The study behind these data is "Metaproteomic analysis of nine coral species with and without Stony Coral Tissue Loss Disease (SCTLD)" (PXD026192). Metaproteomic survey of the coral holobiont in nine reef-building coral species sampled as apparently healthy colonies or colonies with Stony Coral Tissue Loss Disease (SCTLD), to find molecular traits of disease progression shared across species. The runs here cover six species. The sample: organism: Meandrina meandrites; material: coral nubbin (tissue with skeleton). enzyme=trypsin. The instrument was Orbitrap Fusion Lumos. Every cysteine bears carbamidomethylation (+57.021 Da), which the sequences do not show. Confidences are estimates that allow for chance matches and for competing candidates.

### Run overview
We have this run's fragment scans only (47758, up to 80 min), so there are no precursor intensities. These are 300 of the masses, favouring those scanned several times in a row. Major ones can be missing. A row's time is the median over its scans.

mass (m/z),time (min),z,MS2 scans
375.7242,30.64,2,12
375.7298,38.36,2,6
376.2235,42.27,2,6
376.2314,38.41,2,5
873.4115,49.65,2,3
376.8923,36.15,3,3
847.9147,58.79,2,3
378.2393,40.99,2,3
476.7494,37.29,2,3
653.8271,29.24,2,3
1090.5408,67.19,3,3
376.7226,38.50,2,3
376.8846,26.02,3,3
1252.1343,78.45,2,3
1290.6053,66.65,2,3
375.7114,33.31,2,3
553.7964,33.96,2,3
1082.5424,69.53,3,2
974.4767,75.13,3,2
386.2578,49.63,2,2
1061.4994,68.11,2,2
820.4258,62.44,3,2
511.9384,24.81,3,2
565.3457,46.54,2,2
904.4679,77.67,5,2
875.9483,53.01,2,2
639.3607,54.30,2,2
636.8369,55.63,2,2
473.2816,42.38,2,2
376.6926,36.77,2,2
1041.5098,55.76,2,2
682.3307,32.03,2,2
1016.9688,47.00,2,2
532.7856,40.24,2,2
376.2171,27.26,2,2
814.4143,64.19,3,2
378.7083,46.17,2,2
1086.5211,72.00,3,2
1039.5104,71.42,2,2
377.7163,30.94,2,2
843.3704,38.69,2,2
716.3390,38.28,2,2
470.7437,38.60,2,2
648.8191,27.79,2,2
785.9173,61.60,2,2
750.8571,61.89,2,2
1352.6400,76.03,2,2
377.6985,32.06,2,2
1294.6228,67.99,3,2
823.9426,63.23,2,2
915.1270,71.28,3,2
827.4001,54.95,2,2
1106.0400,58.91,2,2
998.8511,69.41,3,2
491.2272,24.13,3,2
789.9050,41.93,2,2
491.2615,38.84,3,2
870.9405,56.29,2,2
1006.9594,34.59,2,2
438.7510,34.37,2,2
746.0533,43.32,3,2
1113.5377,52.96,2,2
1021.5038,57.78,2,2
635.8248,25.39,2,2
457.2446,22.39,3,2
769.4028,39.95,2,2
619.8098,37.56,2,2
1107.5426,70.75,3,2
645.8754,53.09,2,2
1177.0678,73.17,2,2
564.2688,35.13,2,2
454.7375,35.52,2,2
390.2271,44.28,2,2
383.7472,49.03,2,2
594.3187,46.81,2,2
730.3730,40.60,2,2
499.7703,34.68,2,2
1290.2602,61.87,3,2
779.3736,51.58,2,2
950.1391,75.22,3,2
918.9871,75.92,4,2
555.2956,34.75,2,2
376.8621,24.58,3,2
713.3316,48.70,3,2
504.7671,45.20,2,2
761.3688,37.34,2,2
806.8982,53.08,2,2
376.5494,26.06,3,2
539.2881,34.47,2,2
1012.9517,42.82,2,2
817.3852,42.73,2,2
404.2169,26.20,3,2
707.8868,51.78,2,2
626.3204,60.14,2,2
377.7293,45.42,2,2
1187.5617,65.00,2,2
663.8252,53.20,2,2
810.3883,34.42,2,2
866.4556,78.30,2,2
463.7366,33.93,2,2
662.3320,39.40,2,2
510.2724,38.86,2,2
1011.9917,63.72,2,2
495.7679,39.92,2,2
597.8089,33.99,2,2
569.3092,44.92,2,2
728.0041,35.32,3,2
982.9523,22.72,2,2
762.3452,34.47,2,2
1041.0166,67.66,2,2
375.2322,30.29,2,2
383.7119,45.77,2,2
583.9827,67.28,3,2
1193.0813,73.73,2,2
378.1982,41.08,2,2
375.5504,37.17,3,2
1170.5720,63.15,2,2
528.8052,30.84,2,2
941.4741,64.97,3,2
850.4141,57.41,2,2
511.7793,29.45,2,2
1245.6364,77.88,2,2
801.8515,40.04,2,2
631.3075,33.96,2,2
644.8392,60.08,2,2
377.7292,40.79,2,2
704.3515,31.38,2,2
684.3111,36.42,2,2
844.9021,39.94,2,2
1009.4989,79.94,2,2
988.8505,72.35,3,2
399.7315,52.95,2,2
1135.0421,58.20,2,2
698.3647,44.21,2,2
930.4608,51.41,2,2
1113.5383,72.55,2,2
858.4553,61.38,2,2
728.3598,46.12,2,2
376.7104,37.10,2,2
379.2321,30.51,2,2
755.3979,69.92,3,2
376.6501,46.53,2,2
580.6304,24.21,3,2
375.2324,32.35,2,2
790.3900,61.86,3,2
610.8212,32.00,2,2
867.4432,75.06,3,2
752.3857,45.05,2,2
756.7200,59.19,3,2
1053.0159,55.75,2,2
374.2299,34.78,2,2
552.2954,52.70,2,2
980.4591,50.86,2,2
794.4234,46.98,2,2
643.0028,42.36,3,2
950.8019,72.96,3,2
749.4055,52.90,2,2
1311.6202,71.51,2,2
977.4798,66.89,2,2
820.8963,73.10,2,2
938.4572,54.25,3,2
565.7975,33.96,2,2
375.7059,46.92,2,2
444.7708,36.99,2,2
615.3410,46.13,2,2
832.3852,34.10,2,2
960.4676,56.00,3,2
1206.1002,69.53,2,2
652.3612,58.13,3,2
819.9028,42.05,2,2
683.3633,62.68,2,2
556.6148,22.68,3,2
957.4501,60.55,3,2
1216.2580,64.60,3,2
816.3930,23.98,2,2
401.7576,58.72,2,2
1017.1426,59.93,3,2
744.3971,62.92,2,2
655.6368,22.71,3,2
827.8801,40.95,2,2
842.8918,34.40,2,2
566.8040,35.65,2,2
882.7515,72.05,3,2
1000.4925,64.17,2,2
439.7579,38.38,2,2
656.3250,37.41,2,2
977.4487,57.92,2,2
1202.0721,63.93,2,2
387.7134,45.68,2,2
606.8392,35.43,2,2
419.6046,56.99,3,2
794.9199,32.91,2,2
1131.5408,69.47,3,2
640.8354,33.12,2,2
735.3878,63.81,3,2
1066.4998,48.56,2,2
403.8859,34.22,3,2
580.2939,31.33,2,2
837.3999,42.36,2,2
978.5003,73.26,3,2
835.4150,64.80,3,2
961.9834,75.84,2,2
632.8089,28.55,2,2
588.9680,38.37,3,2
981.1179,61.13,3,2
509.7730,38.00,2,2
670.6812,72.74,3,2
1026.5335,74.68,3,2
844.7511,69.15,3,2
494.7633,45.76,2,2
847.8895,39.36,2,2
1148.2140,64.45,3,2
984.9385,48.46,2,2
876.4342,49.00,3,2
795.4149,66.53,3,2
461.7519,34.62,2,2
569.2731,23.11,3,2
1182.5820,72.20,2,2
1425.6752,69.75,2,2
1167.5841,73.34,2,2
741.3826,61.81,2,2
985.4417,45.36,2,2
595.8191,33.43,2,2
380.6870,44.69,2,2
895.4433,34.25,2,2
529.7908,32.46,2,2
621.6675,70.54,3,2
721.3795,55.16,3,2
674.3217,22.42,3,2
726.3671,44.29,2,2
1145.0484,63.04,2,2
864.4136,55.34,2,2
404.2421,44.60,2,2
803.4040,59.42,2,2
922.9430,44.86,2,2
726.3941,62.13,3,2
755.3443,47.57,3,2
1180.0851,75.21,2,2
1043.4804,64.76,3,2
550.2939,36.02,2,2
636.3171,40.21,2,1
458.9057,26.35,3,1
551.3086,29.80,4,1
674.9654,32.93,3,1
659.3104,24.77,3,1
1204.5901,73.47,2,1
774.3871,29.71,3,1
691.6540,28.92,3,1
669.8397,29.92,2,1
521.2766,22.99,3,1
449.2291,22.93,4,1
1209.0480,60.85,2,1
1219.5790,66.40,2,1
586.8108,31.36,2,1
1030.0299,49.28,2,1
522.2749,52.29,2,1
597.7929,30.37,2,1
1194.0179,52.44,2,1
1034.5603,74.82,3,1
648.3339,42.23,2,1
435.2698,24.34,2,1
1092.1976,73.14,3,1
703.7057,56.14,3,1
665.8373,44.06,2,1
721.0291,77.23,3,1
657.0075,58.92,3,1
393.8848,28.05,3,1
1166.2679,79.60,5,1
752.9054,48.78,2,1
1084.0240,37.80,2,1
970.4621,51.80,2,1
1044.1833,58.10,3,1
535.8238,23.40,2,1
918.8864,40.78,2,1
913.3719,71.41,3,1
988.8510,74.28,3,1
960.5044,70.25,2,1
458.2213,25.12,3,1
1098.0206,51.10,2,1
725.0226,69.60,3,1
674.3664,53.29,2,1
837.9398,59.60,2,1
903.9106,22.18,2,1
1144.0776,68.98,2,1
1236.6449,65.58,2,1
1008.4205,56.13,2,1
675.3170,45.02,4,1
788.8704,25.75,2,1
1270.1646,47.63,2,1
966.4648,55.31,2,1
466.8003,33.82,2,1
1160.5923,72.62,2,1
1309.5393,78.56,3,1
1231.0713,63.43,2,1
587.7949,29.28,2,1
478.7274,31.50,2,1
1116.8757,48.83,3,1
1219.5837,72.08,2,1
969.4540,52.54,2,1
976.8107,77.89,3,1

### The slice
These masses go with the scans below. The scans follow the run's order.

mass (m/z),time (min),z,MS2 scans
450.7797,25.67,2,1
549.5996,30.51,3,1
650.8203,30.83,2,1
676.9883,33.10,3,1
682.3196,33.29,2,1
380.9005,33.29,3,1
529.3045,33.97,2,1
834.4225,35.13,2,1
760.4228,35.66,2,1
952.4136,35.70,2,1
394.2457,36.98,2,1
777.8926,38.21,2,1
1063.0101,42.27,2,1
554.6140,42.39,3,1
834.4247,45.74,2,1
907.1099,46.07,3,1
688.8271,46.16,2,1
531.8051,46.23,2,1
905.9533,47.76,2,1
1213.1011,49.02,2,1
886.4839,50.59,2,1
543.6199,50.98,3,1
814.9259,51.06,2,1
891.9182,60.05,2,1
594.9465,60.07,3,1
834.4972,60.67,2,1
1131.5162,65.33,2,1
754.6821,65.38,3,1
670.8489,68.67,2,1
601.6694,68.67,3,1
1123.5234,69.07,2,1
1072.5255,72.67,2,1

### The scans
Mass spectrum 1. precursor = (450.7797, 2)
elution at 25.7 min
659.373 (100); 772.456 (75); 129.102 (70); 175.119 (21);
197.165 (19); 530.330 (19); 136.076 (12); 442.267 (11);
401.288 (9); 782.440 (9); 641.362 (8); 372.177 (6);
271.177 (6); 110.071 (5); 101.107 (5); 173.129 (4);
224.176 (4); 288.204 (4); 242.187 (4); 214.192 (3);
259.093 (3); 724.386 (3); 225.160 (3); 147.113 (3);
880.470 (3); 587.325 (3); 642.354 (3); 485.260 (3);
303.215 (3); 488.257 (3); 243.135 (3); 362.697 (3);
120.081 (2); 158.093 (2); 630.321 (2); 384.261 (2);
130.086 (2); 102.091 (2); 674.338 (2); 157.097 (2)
Assignment: KLEELIR
Assignment confidence: 50%
Other candidates: KLEEILR - 50%
The sequence fits with Ile and with Leu.
What each peak is (best match): 101.11 = a1 | 158.09 = y1-NH3 | 175.12 = y1 | 214.19 = a2 | 224.18 = b2-H2O | 225.16 = b2-NH3 | 242.19 = b2 | 243.14 = internal LE | 259.09 = internal EE | 271.18 = y2-NH3 | 288.20 = y2 | 372.18 = internal LEE | 384.26 = y3-NH3 | 401.29 = y3 | 442.27 = precursor-NH3^2 | 485.26 = internal LEEL | 530.33 = y4 | 641.36 = y5-H2O | 659.37 = y5 | 772.46 = y6

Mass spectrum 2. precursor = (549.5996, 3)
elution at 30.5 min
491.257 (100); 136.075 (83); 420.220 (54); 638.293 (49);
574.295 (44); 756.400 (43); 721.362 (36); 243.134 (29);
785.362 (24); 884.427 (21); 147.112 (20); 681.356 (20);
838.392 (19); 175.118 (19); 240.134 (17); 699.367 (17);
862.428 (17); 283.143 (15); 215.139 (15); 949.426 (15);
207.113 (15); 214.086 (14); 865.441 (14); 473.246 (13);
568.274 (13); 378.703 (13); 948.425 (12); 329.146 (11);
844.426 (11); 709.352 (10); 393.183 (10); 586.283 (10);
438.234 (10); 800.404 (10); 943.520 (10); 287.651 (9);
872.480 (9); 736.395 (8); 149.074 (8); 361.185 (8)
Assignment: unknown

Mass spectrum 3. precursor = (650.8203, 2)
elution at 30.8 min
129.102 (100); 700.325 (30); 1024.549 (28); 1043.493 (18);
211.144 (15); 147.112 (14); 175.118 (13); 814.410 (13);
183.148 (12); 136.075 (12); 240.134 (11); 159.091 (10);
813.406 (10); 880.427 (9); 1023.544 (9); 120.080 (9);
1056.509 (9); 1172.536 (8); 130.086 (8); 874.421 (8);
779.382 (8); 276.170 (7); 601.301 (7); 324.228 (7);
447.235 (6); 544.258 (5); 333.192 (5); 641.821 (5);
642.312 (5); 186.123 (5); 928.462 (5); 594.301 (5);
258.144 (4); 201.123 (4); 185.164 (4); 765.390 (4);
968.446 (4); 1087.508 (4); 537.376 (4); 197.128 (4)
Assignment: KEYTGQFNWK
Assignment confidence: 99%
What each peak is: 120.08 = imm(F) | 129.10 = y1-H2O | 130.09 = y1-NH3 | 136.08 = imm(Y) | 147.11 = y1 | 159.09 = imm(W) | 240.13 = b2-H2O | 258.14 = b2 | 333.19 = y2 | 447.24 = y3 | 594.30 = y4 | 779.38 = y6 | 880.43 = y7 | 968.45 = b8 | 1043.49 = y8 | 1172.54 = y9

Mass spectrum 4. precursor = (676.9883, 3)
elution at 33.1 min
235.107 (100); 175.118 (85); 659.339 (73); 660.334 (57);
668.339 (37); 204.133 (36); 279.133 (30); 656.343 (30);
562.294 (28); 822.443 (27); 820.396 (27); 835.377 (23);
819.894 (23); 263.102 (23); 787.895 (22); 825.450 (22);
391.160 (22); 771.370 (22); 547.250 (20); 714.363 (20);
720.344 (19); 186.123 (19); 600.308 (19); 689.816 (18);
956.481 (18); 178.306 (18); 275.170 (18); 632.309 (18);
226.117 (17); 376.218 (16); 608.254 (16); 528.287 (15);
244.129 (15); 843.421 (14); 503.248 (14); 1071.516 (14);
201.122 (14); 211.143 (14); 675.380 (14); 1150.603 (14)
Assignment: DFQFIDKDGKDQGM(ox)NVR
Assignment confidence: 90%
What each peak is: 175.12 = y1 | 235.11 = a2 | 263.10 = b2 | 391.16 = b3 | 528.29 = y5-CH4SO | 600.31 = y11-CH4SO^2 | 632.31 = y11^2 | 656.34 = y6-CH4SO | 689.82 = y12^2 | 720.34 = y6 | 771.37 = y7-CH4SO | 787.90 = y14-CH4SO^2 | 819.89 = y14^2 | 820.40 = y14^2 iso1 | 835.38 = y7 | 956.48 = y9-CH4SO | 1071.52 = y10-CH4SO

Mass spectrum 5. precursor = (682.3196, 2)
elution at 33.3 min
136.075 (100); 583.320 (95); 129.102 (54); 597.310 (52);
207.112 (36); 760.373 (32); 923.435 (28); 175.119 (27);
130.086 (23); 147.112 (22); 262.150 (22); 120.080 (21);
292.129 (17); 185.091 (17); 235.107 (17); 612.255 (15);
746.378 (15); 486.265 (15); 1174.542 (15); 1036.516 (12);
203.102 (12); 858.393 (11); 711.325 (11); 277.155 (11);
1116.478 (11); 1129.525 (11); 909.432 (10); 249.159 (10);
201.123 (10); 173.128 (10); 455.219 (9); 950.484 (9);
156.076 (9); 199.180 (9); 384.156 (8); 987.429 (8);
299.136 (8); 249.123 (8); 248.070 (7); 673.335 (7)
Assignment: AYGYYYPPQNK
Assignment confidence: 98%
What each peak is: 129.10 = y1-H2O | 130.09 = y1-NH3 | 136.08 = imm(Y) | 147.11 = y1 | 207.11 = a2 | 235.11 = b2 | 292.13 = b3 | 384.16 = internal YGY | 455.22 = y7^2 | 486.27 = y4 | 583.32 = y5 | 746.38 = y6 | 909.43 = y7 | 1129.53 = y9

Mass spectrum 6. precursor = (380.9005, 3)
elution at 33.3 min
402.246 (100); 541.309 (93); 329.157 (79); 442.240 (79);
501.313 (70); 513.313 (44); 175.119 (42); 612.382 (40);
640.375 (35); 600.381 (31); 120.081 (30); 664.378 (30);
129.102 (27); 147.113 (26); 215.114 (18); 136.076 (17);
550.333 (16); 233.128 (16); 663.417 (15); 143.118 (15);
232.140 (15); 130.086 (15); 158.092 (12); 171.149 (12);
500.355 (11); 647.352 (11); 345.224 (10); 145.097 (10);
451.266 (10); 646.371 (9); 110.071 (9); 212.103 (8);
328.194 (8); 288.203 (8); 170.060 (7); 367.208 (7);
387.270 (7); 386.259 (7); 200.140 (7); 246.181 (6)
Assignment: RGDIVVVGIGR
Assignment confidence: 99%
What each peak is: 158.09 = y1-NH3 | 175.12 = y1 | 215.11 = y2-NH3 | 232.14 = y2 | 328.19 = y3-NH3 | 329.16 = b3 | 345.22 = y3 | 402.25 = y4 | 442.24 = b4 | 501.31 = y5 | 513.31 = a5 | 541.31 = b5 | 600.38 = y6 | 612.38 = a6 | 640.38 = b6

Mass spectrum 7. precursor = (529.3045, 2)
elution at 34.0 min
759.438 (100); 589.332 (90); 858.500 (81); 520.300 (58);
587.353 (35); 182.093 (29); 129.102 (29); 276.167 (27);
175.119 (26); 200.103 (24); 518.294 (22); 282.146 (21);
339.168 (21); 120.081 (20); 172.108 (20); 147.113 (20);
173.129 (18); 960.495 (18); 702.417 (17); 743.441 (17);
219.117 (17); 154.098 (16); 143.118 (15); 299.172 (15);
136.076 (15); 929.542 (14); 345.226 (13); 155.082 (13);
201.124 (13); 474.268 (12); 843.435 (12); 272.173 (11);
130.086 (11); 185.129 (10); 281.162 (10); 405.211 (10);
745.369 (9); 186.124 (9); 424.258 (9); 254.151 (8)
Assignment: QAVGIALETR
Assignment confidence: 99%
What each peak is: 172.11 = a2 | 175.12 = y1 | 182.09 = b2-H2O | 185.13 = internal IA | 200.10 = b2 | 276.17 = y2 | 281.16 = b3-H2O | 282.15 = b3-NH3 | 299.17 = b3 | 339.17 = b4-NH3 | 405.21 = y3 | 518.29 = y4 | 520.30 = precursor-H2O^2 | 589.33 = y5 | 702.42 = y6 | 759.44 = y7 | 858.50 = y8 | 929.54 = y9

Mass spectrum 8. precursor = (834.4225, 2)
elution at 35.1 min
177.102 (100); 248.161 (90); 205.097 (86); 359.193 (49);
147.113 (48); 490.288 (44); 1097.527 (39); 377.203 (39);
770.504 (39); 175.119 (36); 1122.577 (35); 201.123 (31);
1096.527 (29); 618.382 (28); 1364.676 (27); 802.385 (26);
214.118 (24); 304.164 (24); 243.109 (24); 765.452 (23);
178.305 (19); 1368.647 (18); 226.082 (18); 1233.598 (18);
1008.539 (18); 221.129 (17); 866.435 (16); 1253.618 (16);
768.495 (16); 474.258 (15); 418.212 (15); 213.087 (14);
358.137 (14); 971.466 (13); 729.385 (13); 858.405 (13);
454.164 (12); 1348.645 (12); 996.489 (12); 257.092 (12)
Assignment: GFVNQNNEFKIETK
Assignment confidence: 99%
What each peak is: 147.11 = y1 | 177.10 = a2 | 205.10 = b2 | 214.12 = internal VN | 243.11 = internal NQ | 248.16 = y2 | 304.16 = b3 | 358.14 = internal NNE | 359.19 = y3-H2O | 377.20 = y3 | 418.21 = b4 | 490.29 = y4 | 618.38 = y5 | 765.45 = y6 | 1008.54 = y8 | 1122.58 = y9 | 1233.60 = y10-NH3 | 1364.68 = y11

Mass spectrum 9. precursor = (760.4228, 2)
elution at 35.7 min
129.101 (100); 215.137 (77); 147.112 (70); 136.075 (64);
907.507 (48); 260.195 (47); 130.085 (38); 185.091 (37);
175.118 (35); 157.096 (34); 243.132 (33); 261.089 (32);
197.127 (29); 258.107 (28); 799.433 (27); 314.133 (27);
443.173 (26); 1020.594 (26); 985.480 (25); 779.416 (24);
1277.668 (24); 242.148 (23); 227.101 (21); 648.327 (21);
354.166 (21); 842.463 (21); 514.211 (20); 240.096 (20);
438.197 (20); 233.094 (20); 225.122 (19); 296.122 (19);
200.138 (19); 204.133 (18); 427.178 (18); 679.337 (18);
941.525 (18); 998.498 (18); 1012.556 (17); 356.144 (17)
Assignment: EIEQLKEQYVIK
Assignment confidence: 99%
What each peak is: 129.10 = y1-H2O | 130.09 = y1-NH3 | 136.08 = imm(Y) | 147.11 = y1 | 215.14 = a2 | 225.12 = b2-H2O | 243.13 = b2 | 260.20 = y2 | 354.17 = b3-H2O | 779.42 = y6 | 907.51 = y7 | 998.50 = b8 | 1020.59 = y8 | 1277.67 = y10

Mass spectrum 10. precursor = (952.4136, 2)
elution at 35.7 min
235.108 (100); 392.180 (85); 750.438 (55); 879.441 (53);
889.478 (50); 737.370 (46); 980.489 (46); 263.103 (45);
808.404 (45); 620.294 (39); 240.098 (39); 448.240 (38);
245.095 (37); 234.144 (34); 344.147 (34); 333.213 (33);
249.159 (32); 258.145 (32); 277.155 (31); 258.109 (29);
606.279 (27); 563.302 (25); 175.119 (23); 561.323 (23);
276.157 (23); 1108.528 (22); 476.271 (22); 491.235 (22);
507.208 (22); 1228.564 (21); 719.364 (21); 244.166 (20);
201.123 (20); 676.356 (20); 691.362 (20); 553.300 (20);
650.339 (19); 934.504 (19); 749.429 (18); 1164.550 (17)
Assignment: DFEQEM(ox)QTAASSSSLEK
Assignment confidence: 99%
What each peak is: 201.12 = internal SL | 235.11 = a2 | 240.10 = internal EQ-H2O | 245.10 = b2-H2O | 258.11 = internal EQ | 258.15 = y2-H2O | 263.10 = b2 | 276.16 = y2 | 476.27 = y4 | 563.30 = y5 | 650.34 = y6 | 719.36 = y7-H2O | 737.37 = y7 | 808.40 = y8 | 879.44 = y9 | 980.49 = y10

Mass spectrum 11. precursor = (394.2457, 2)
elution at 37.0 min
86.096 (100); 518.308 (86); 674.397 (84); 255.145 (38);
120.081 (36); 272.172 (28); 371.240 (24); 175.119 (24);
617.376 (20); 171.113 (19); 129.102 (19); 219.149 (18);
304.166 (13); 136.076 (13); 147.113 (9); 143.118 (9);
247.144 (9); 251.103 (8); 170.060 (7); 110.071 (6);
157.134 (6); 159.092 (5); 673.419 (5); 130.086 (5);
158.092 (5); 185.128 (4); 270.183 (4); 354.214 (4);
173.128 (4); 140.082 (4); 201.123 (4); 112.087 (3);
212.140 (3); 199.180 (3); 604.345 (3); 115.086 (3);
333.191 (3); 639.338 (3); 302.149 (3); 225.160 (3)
Assignment: LGVFVPR
Assignment confidence: 99%
What each peak is: 86.10 = imm(L/I) | 112.09 = imm(R-NH3) | 120.08 = imm(F) | 143.12 = a2 | 158.09 = y1-NH3 | 171.11 = b2 | 175.12 = y1 | 219.15 = internal VF-CO | 247.14 = internal VF | 255.15 = y2-NH3 | 270.18 = b3 | 272.17 = y2 | 304.17 = internal GVF | 354.21 = y3-NH3 | 371.24 = y3 | 518.31 = y4 | 617.38 = y5 | 674.40 = y6

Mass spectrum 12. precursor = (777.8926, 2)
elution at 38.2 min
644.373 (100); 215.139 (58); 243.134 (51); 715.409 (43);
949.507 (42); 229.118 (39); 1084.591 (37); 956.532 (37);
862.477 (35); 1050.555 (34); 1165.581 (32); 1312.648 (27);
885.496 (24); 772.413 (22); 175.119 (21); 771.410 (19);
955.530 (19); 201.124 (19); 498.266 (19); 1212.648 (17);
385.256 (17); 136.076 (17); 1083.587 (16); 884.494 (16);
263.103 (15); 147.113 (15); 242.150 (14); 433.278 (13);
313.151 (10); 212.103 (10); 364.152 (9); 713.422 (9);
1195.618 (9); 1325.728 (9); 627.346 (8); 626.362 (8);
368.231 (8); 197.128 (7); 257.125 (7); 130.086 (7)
Assignment: LEFDTSFAPNTGKK
Assignment confidence: 99%
What each peak is: 130.09 = y1-NH3 | 147.11 = y1 | 212.10 = internal PN | 215.14 = a2 | 243.13 = b2 | 263.10 = internal FD | 313.15 = internal PNT | 364.15 = internal FDT | 433.28 = y4 | 498.27 = internal PNTGK | 626.36 = y6-H2O | 627.35 = y6-NH3 | 644.37 = y6 | 715.41 = y7 | 862.48 = y8 | 949.51 = y9 | 1050.56 = y10 | 1165.58 = y11 | 1312.65 = y12

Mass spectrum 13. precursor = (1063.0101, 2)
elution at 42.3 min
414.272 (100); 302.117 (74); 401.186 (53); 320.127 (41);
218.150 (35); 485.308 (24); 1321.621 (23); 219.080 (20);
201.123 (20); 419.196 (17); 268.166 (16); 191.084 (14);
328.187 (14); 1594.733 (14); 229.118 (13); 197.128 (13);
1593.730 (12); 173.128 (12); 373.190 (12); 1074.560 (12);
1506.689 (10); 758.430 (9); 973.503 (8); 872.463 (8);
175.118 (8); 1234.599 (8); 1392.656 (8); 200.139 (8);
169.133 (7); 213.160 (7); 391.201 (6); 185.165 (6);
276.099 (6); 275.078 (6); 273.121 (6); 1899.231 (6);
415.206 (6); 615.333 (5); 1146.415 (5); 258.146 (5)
Assignment: SMTVISNASCTTNCLAPVAK
Assignment confidence: 99%
What each peak is: 169.13 = internal PV-CO | 185.17 = internal VI-CO | 191.08 = a2 | 197.13 = internal PV | 200.14 = y2-H2O | 201.12 = y2-NH3 | 213.16 = internal VI | 218.15 = y2 | 219.08 = b2 | 268.17 = internal APV | 273.12 = internal SNA | 275.08 = internal NC | 302.12 = b3-H2O | 320.13 = b3 | 391.20 = a4 | 401.19 = b4-H2O | 414.27 = y4 | 419.20 = b4 | 485.31 = y5 | 758.43 = y7 | 872.46 = y8 | 973.50 = y9 | 1074.56 = y10 | 1234.60 = y11 | 1321.62 = y12 | 1392.66 = y13 | 1506.69 = y14 | 1593.73 = y15 | 1594.73 = y15 iso1

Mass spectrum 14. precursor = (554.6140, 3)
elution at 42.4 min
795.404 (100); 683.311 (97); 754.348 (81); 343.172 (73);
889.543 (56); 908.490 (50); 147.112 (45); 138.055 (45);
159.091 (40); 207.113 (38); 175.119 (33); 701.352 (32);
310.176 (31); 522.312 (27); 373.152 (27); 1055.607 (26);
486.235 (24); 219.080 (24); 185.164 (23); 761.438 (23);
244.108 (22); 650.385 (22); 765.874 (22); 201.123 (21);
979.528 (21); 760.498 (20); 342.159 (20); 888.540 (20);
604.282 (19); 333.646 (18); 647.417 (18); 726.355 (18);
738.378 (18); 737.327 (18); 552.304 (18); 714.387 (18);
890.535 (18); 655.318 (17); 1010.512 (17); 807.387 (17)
Assignment: no peptide assigned

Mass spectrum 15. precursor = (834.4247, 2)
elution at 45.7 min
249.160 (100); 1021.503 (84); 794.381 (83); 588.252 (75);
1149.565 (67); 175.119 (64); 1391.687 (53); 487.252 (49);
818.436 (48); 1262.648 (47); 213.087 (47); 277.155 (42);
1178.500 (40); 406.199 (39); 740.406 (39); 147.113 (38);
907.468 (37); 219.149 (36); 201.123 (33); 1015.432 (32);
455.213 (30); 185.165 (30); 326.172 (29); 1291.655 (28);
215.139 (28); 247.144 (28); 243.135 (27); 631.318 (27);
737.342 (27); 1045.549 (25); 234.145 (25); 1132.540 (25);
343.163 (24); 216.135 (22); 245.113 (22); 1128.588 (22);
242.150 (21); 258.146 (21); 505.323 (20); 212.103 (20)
Assignment: YIELQNIYQEQAR
Assignment confidence: 99%
What each peak is: 175.12 = y1 | 215.14 = internal IE-CO | 242.15 = internal LQ | 243.14 = internal IE | 249.16 = a2 | 277.16 = b2 | 406.20 = b3 | 631.32 = y5 | 794.38 = y6 | 907.47 = y7 | 1021.50 = y8 | 1132.54 = y9-NH3 | 1149.57 = y9 | 1262.65 = y10 | 1391.69 = y11

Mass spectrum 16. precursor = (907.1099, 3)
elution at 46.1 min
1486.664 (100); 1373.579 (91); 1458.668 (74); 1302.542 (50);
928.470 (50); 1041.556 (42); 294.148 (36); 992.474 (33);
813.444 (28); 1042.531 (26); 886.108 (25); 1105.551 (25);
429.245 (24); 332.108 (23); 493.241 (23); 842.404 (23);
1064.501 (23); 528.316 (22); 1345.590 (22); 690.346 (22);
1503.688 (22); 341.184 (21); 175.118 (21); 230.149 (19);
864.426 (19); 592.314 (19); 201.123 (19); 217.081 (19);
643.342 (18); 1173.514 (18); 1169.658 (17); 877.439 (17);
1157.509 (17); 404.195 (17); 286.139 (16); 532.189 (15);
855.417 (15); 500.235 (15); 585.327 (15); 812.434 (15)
Assignment: TDDEAVQREEEAIKLDGLN(deam)VAQM(ox)K
Assignment confidence: 98%
What each peak is: 217.08 = b2 | 230.15 = y2-CH4SO | 286.14 = internal LDG | 294.15 = y2 | 332.11 = b3 | 404.20 = y3-H2O | 429.25 = y4-CH4SO | 493.24 = y4 | 528.32 = y5-CH4SO | 532.19 = b5 | 592.31 = y5 | 643.34 = y6-CH4SO | 813.44 = y8-CH4SO | 855.42 = b15-H2O^2 | 864.43 = b15^2 | 877.44 = y8 | 928.47 = y9-CH4SO | 992.47 = y9 | 1041.56 = y10-CH4SO | 1064.50 = b19^2 | 1105.55 = y10 | 1169.66 = y11-CH4SO | 1173.51 = b10 | 1302.54 = b11 | 1345.59 = a12 | 1373.58 = b12 | 1458.67 = a13 | 1486.66 = b13

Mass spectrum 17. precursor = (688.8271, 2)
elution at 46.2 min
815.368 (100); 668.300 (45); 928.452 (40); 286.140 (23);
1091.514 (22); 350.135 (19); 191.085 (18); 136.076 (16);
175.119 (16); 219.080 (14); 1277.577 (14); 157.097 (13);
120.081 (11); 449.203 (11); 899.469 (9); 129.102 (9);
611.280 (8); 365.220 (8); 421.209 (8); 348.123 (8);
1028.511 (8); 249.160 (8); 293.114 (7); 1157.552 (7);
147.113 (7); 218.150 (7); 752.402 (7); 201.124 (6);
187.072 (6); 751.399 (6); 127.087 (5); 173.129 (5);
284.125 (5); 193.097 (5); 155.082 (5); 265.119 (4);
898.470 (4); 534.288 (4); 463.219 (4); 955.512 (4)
Assignment: VGEYIFGGYTDR
Assignment confidence: 99%
What each peak is: 120.08 = imm(F) | 129.10 = a2 | 136.08 = imm(Y) | 157.10 = b2 | 175.12 = y1 | 187.07 = internal GE | 265.12 = internal YT | 286.14 = b3 | 293.11 = internal EY | 350.14 = internal GEY | 421.21 = a4 | 449.20 = b4 | 463.22 = internal GEYI | 611.28 = y5 | 668.30 = y6 | 815.37 = y7 | 928.45 = y8 | 1091.51 = y9 | 1277.58 = y11

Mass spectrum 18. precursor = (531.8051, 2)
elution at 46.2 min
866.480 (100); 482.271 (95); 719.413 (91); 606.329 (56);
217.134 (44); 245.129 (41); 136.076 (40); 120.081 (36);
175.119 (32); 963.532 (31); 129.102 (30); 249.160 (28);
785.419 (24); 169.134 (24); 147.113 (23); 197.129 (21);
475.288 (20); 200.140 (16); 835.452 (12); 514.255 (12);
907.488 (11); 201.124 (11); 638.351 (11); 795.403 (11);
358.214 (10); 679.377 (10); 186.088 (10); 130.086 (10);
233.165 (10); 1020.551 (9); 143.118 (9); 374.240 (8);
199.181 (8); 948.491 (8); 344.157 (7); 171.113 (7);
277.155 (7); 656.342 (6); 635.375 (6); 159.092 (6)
Assignment: VPFIMTGGLK
Assignment confidence: 99%
What each peak is: 120.08 = imm(F) | 129.10 = y1-H2O | 130.09 = y1-NH3 | 143.12 = internal GL-CO | 147.11 = y1 | 169.13 = a2 | 171.11 = internal GL | 197.13 = b2 | 217.13 = internal PF-CO | 245.13 = internal PF | 358.21 = internal PFI | 374.24 = y4 | 475.29 = y5 | 482.27 = y9^2 | 606.33 = y6 | 719.41 = y7 | 866.48 = y8 | 963.53 = y9

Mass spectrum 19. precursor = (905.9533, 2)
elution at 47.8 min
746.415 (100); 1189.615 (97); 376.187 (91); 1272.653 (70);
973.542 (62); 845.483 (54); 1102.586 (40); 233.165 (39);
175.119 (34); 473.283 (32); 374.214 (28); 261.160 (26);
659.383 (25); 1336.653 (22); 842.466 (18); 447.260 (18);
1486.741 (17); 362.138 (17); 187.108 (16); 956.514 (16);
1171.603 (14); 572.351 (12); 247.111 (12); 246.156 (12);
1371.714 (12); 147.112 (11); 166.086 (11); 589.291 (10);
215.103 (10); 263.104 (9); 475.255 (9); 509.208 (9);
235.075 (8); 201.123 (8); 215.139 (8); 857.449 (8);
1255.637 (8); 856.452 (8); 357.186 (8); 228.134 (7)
Assignment: LFDVM(ox)SEQVSSVVQAR
Assignment confidence: 99%
What each peak is: 175.12 = y1 | 187.11 = internal VS | 215.10 = internal DV | 228.13 = internal QV | 233.17 = a2 | 235.08 = internal M(ox)S | 246.16 = y2 | 247.11 = internal VM(ox) | 261.16 = b2 | 263.10 = internal FD | 357.19 = y3-NH3 | 362.14 = internal DVM(ox) | 374.21 = y3 | 376.19 = b3 | 447.26 = a4 | 473.28 = y4 | 475.26 = b4 | 509.21 = internal FDVM(ox) | 572.35 = y5 | 659.38 = y6 | 746.42 = y7 | 845.48 = y8 | 956.51 = y9-NH3 | 973.54 = y9 | 1102.59 = y10 | 1171.60 = y11-H2O | 1189.62 = y11 | 1272.65 = y12-CH4SO | 1336.65 = y12 | 1371.71 = y13-CH4SO | 1486.74 = y14-CH4SO

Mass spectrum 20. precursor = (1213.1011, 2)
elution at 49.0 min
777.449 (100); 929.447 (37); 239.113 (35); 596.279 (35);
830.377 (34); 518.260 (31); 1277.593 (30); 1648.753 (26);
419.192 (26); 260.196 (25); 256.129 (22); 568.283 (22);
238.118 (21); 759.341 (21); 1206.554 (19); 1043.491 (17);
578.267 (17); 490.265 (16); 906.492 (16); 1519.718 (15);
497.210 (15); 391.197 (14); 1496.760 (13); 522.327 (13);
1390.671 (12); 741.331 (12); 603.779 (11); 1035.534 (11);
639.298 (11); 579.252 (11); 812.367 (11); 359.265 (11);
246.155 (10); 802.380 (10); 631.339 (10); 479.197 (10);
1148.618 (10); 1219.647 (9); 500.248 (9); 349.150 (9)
Assignment: HTGSNVYAVNYALEEP(ox)GAYILK
Assignment confidence: 70%
What each peak is: 239.11 = b2 | 260.20 = y2 | 349.15 = internal NYA | 479.20 = b5-H2O | 497.21 = b5 | 518.26 = internal P(ox)GAYI | 568.28 = a6 | 578.27 = b6-H2O | 579.25 = b6-NH3 | 596.28 = b6 | 603.78 = b11^2 | 631.34 = internal P(ox)GAYIL | 639.30 = b12^2 | 741.33 = b7-H2O | 759.34 = b7 | 777.45 = y7 | 802.38 = a8 | 812.37 = b8-H2O | 830.38 = b8 | 906.49 = y8 | 929.45 = b9 | 1035.53 = y9 | 1043.49 = b10 | 1148.62 = y10 | 1206.55 = b11 | 1219.65 = y11 | 1277.59 = b12 | 1390.67 = b13 | 1496.76 = y13 | 1519.72 = b14 | 1648.75 = b15

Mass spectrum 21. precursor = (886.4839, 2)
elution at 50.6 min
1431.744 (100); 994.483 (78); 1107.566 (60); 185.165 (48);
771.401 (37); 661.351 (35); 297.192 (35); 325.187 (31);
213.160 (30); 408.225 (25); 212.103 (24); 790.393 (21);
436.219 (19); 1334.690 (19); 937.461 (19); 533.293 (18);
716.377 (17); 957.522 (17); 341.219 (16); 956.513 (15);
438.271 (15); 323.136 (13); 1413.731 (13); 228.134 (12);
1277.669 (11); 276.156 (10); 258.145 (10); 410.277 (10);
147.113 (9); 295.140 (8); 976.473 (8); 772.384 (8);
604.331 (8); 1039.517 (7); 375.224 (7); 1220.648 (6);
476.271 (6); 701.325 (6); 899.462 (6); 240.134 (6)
Assignment: LVQPGGILGFEGAGTVEK
Assignment confidence: 99%
What each peak is: 147.11 = y1 | 185.17 = a2 | 212.10 = internal PGG | 213.16 = b2 | 228.13 = internal VQ | 258.15 = y2-H2O | 276.16 = y2 | 325.19 = internal VQP | 341.22 = b3 | 375.22 = y3 | 410.28 = a4 | 438.27 = b4 | 476.27 = y4 | 533.29 = y5 | 604.33 = y6 | 661.35 = y7 | 716.38 = y15^2 | 771.40 = y16-H2O^2 | 772.38 = y8-H2O | 790.39 = y8 | 937.46 = y9 | 976.47 = y10-H2O | 994.48 = y10 | 1107.57 = y11 | 1220.65 = y12 | 1277.67 = y13 | 1334.69 = y14 | 1413.73 = y15-H2O | 1431.74 = y15

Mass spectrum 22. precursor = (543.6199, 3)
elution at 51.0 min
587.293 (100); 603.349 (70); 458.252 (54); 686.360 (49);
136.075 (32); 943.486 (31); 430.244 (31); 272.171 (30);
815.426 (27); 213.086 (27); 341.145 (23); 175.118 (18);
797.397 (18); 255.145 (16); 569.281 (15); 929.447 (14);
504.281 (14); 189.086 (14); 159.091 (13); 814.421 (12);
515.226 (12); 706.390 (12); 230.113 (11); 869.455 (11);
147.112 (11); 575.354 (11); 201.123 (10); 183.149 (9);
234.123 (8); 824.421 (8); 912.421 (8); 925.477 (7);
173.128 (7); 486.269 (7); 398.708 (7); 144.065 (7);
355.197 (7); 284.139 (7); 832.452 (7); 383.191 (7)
Assignment: KLFDVPDQVEWPR
Assignment confidence: 99%
What each peak is: 159.09 = imm(W) | 175.12 = y1 | 213.09 = internal PD | 255.15 = y2-NH3 | 272.17 = y2 | 284.14 = internal WP | 341.15 = internal PDQ | 398.71 = y6-H2O^2 | 458.25 = y3 | 486.27 = b4-H2O | 504.28 = b4 | 569.28 = y4-H2O | 575.35 = a5 | 587.29 = y4 | 603.35 = b5 | 686.36 = y5 | 797.40 = y6-NH3 | 814.42 = y6 | 815.43 = b7 | 912.42 = y7-NH3 | 925.48 = b8-H2O | 929.45 = y7 | 943.49 = b8

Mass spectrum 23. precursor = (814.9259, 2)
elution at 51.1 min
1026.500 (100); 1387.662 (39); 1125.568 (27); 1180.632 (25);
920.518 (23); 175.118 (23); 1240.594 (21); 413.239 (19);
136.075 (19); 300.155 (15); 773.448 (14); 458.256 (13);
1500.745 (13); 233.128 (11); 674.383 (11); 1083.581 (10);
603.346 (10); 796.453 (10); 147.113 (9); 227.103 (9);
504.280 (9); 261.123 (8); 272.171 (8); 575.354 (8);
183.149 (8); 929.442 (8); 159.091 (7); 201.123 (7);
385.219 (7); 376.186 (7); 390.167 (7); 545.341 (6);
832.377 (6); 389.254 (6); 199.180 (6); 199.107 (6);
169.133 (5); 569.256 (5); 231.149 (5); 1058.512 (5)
Same neutral mass as scan 22, at another charge and at about the same time. The peaks in common include scan 22's b4, b5, y1, y2 and y7.
Assignment: KLFDVPDQVEWPR
Assignment confidence: 99%
What each peak is: 159.09 = imm(W) | 175.12 = y1 | 272.17 = y2 | 376.19 = internal LFD | 389.25 = b3 | 504.28 = b4 | 569.26 = internal PDQVE | 575.35 = a5 | 603.35 = b5 | 929.44 = y7 | 1026.50 = y8 | 1125.57 = y9 | 1240.59 = y10 | 1387.66 = y11 | 1500.75 = y12

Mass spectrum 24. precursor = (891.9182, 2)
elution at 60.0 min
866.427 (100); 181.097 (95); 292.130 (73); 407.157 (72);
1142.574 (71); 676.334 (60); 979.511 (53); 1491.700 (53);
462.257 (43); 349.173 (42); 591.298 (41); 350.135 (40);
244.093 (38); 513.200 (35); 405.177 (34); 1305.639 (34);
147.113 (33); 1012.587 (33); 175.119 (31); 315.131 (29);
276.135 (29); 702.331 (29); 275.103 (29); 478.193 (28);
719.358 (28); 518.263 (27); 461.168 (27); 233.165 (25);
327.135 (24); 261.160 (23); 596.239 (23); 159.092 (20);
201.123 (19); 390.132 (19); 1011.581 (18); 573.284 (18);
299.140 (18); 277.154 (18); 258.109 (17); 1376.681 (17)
Assignment: YQDAYYIFQELSDK
Assignment confidence: 99%
What each peak is: 147.11 = y1 | 201.12 = internal LS | 233.17 = internal IF-CO | 244.09 = internal QD | 258.11 = internal QE | 261.16 = internal IF | 275.10 = b2-NH3 | 276.14 = internal FQ | 277.15 = internal YI | 292.13 = b2 | 299.14 = internal YY-CO | 315.13 = internal QDA | 327.14 = internal YY | 349.17 = y3 | 350.14 = internal DAY | 390.13 = b3-NH3 | 405.18 = internal FQE | 407.16 = b3 | 461.17 = b4-NH3 | 462.26 = y4 | 478.19 = b4 | 513.20 = internal DAYY | 518.26 = internal IFQE | 573.28 = y5-H2O | 591.30 = y5 | 702.33 = y6-NH3 | 719.36 = y6 | 866.43 = y7 | 979.51 = y8 | 1142.57 = y9 | 1305.64 = y10 | 1376.68 = y11 | 1491.70 = y12

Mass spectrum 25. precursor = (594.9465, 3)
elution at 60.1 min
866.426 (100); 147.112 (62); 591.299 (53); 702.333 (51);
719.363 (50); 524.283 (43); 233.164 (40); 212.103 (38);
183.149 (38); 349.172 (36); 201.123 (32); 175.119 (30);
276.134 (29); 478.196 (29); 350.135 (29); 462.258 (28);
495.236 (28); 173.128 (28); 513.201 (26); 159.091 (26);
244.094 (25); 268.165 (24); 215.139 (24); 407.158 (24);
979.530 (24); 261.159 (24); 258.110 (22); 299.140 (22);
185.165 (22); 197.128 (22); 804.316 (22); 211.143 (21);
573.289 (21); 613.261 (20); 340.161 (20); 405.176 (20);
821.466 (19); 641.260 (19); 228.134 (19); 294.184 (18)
The same neutral mass as scan 24, in a different charge state and at about the same time. The peaks in common include scan 24's b3, b4, y1, y3, y4, y5, y6 and y7.
Assignment: YQDAYYIFQELSDK
Assignment confidence: 99%
What each peak is: 147.11 = y1 | 173.13 = internal LS-CO | 201.12 = internal LS | 233.16 = internal IF-CO | 244.09 = internal QD | 258.11 = internal QE | 261.16 = internal IF | 276.13 = internal FQ | 349.17 = y3 | 350.14 = internal DAY | 405.18 = internal FQE | 407.16 = b3 | 462.26 = y4 | 478.20 = b4 | 513.20 = internal DAYY | 573.29 = y5-H2O | 591.30 = y5 | 613.26 = a5 | 641.26 = b5 | 702.33 = y6-NH3 | 719.36 = y6 | 804.32 = b6 | 866.43 = y7

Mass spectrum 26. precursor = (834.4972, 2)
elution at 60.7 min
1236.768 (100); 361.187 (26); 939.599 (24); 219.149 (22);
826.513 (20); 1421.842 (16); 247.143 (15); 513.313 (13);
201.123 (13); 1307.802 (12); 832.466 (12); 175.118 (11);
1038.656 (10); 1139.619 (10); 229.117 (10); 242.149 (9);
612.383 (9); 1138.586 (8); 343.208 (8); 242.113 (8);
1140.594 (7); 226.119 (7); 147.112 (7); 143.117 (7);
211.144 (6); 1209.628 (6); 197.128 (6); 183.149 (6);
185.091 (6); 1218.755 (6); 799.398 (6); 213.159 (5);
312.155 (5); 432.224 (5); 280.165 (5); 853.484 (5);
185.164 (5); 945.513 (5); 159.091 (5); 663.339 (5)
Assignment: FVNAPTVITLVGLPAR
Assignment confidence: 99%
What each peak is: 175.12 = y1 | 183.15 = internal LP-CO | 185.16 = internal VI-CO | 201.12 = internal TV | 211.14 = internal LP | 213.16 = internal VI | 219.15 = a2 | 247.14 = b2 | 343.21 = y3 | 361.19 = b3 | 432.22 = b4 | 513.31 = y5 | 612.38 = y6 | 826.51 = y8 | 939.60 = y9 | 1038.66 = y10 | 1218.76 = y12-H2O | 1236.77 = y12 | 1307.80 = y13 | 1421.84 = y14

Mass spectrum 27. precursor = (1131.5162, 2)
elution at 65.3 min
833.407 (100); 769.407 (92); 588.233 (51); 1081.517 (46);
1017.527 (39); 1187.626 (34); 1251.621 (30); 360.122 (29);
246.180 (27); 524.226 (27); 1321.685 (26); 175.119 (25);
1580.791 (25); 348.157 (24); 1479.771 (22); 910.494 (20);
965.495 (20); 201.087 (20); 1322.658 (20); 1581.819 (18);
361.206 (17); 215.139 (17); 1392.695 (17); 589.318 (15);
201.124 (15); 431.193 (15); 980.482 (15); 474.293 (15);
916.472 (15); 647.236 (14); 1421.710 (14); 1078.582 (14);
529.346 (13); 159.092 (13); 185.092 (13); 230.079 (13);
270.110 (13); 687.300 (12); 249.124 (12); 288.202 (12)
Assignment: EAFTDADNFGITFPM(ox)DLDVK
Assignment confidence: 99%
What each peak is: 201.09 = b2 | 246.18 = y2 | 348.16 = b3 | 360.12 = internal PM(ox)D | 361.21 = y3 | 431.19 = b4-H2O | 474.29 = y4 | 588.23 = internal PM(ox)DLD | 589.32 = y5 | 687.30 = internal PM(ox)DLDV | 769.41 = y7-CH4SO | 833.41 = y7 | 916.47 = y8-CH4SO | 980.48 = y8 | 1017.53 = y9-CH4SO | 1081.52 = y9 | 1187.63 = y11-CH4SO | 1251.62 = y11

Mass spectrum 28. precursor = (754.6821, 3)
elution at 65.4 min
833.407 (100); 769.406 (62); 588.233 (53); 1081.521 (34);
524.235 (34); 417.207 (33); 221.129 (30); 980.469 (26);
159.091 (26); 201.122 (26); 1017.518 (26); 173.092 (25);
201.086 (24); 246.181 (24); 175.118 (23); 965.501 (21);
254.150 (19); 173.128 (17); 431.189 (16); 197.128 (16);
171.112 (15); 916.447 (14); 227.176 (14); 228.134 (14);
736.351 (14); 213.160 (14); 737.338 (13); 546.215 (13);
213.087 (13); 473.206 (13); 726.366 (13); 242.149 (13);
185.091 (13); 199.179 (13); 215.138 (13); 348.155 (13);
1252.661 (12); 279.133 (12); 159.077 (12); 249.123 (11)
The same neutral mass as scan 27, in a different charge state and at about the same time. Shared peaks include scan 27's b2, b3, y2, y7, y8 and y9.
Assignment: EAFTDADNFGITFPM(ox)DLDVK
Assignment confidence: 90%
What each peak is: 173.09 = a2 | 201.09 = b2 | 246.18 = y2 | 348.16 = b3 | 417.21 = y7^2 | 431.19 = b4-H2O | 473.21 = internal PM(ox)DL | 546.22 = b5-H2O | 588.23 = internal PM(ox)DLD | 736.35 = y6 | 769.41 = y7-CH4SO | 833.41 = y7 | 980.47 = y8 | 1017.52 = y9-CH4SO | 1081.52 = y9

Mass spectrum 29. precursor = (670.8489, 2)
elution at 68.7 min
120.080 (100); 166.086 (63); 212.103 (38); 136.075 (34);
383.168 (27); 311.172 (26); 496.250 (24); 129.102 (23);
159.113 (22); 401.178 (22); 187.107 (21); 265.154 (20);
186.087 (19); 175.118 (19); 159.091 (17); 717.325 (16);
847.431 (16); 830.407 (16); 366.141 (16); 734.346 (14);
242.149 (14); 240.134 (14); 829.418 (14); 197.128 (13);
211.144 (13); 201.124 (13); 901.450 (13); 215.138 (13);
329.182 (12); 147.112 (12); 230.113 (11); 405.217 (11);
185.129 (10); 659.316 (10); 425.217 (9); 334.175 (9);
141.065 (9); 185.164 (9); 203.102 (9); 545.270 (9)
Assignment: ANNTIYGLAASVF
Assignment confidence: 99%
What each peak is: 120.08 = imm(F) | 136.08 = imm(Y) | 159.11 = internal SV-CO | 166.09 = y1 | 185.13 = internal LA | 186.09 = b2 | 187.11 = internal SV | 197.13 = internal TI-H2O | 212.10 = internal AAS-H2O | 215.14 = internal TI | 230.11 = internal AAS | 242.15 = internal GLA | 265.15 = y2 | 311.17 = internal NTI-H2O | 329.18 = internal NTI | 334.18 = y3-H2O | 383.17 = b4-H2O | 401.18 = b4 | 405.22 = y4-H2O | 496.25 = b5-H2O | 659.32 = b6-H2O | 717.33 = b7-NH3 | 734.35 = b7 | 829.42 = b8-H2O | 830.41 = b8-NH3 | 847.43 = b8

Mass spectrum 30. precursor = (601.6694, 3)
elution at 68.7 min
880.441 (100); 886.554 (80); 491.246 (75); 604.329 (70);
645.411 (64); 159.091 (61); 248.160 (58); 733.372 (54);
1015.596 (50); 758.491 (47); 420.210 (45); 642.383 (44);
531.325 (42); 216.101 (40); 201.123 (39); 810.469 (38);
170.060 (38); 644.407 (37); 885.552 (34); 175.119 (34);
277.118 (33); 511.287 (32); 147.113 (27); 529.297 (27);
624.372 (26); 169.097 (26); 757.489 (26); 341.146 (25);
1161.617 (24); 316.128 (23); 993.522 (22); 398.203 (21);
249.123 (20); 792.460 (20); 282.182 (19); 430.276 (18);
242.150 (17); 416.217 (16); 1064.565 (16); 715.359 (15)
Assignment: LSQSLLPAIFELAGDTK
Assignment confidence: 99%
What each peak is: 147.11 = y1 | 169.10 = internal PA | 201.12 = b2 | 242.15 = internal LAG | 248.16 = y2 | 249.12 = internal FE-CO | 277.12 = internal FE | 282.18 = internal LPA | 398.20 = b4-H2O | 416.22 = b4 | 420.21 = y4 | 491.25 = y5 | 511.29 = b5-H2O | 529.30 = b5 | 604.33 = y6 | 624.37 = b6-H2O | 642.38 = b6 | 715.36 = y7-H2O | 733.37 = y7 | 792.46 = b8-H2O | 810.47 = b8 | 880.44 = y8 | 993.52 = y9 | 1064.57 = y10 | 1161.62 = y11

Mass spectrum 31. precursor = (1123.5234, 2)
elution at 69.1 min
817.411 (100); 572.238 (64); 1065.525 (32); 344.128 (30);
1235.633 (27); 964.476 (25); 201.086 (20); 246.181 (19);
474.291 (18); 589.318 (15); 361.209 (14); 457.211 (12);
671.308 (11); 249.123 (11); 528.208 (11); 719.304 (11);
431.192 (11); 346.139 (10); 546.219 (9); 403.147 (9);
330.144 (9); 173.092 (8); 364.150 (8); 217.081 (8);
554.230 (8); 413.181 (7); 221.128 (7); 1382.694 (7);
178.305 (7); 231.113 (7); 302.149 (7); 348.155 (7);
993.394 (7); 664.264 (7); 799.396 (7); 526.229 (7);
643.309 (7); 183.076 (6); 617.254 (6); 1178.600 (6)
Against scan 27, this peptide measures about 15.99 Da lighter. Shared peaks include that scan's b2, b3, y2, y3, y4 and y5. Moved by the same mass: scan 27's y7 to 817.41, y8 to 964.48, y9 to 1065.53, y11 to 1235.63.
Assignment: EAFTDADNFGITFPMDLDVK
Assignment confidence: 99%
What each peak is: 173.09 = a2 | 183.08 = b2-H2O | 201.09 = b2 | 217.08 = internal TD | 221.13 = internal FT-CO | 231.11 = internal FT-H2O | 246.18 = y2 | 249.12 = internal FT | 330.14 = b3-H2O | 344.13 = internal PMD | 346.14 = internal FTD-H2O | 348.16 = b3 | 361.21 = y3 | 364.15 = internal FTD | 403.15 = internal TDAD | 431.19 = b4-H2O | 457.21 = internal PMDL | 474.29 = y4 | 546.22 = b5-H2O | 572.24 = internal PMDLD | 589.32 = y5 | 617.25 = b6-H2O | 671.31 = internal PMDLDV | 799.40 = y7-H2O | 817.41 = y7 | 964.48 = y8 | 993.39 = b9-H2O | 1065.53 = y9 | 1178.60 = y10 | 1235.63 = y11 | 1382.69 = y12

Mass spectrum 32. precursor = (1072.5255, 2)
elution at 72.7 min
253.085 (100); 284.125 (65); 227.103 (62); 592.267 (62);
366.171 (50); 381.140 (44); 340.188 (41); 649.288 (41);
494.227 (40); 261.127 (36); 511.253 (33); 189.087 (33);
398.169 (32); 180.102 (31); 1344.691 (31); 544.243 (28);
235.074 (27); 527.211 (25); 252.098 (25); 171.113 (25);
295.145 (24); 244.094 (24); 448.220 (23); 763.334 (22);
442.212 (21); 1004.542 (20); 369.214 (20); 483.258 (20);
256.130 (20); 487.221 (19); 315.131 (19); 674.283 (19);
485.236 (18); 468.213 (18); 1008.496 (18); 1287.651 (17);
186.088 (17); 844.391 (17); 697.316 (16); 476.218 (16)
Assignment: AVANETGAFFFLINGPEIM(ox)S
Assignment confidence: 90%
What each peak is: 171.11 = b2 | 189.09 = y2-CH4SO | 235.07 = y2-H2O | 253.09 = y2 | 284.13 = internal GPE | 315.13 = internal ANE | 340.19 = internal PEI | 366.17 = y3 | 398.17 = internal NGPE | 442.21 = internal FFF | 468.21 = b5-NH3 | 485.24 = b5 | 487.22 = internal PEIM(ox) | 592.27 = y5 | 649.29 = y6 | 697.32 = b8-NH3 | 763.33 = y7 | 844.39 = b9-NH3

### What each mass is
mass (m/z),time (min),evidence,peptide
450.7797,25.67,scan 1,KLEELIR (I or L uncertain)
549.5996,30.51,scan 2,unknown
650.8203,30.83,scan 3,KEYTGQFNWK
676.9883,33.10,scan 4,DFQFIDKDGKDQGM(ox)NVR
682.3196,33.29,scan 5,AYGYYYPPQNK
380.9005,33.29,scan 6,RGDIVVVGIGR
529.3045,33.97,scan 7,QAVGIALETR
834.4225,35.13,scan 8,GFVNQNNEFKIETK
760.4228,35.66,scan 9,EIEQLKEQYVIK
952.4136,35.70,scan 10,DFEQEM(ox)QTAASSSSLEK
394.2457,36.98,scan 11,LGVFVPR
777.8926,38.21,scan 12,LEFDTSFAPNTGKK
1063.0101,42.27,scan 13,SMTVISNASCTTNCLAPVAK
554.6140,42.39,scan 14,unknown
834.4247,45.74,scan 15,YIELQNIYQEQAR
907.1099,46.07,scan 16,TDDEAVQREEEAIKLDGLN(deam)VAQM(ox)K
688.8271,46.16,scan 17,VGEYIFGGYTDR
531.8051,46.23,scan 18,VPFIMTGGLK
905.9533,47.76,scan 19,LFDVM(ox)SEQVSSVVQAR
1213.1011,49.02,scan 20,HTGSNVYAVNYALEEP(ox)GAYILK (uncertain)
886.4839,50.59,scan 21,LVQPGGILGFEGAGTVEK
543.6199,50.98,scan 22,KLFDVPDQVEWPR
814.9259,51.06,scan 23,KLFDVPDQVEWPR
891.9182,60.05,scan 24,YQDAYYIFQELSDK
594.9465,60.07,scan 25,YQDAYYIFQELSDK
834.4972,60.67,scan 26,FVNAPTVITLVGLPAR
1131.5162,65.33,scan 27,EAFTDADNFGITFPM(ox)DLDVK
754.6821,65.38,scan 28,EAFTDADNFGITFPM(ox)DLDVK
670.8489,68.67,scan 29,ANNTIYGLAASVF
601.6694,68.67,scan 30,LSQSLLPAIFELAGDTK
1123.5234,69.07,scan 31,EAFTDADNFGITFPMDLDVK
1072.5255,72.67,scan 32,AVANETGAFFFLINGPEIM(ox)S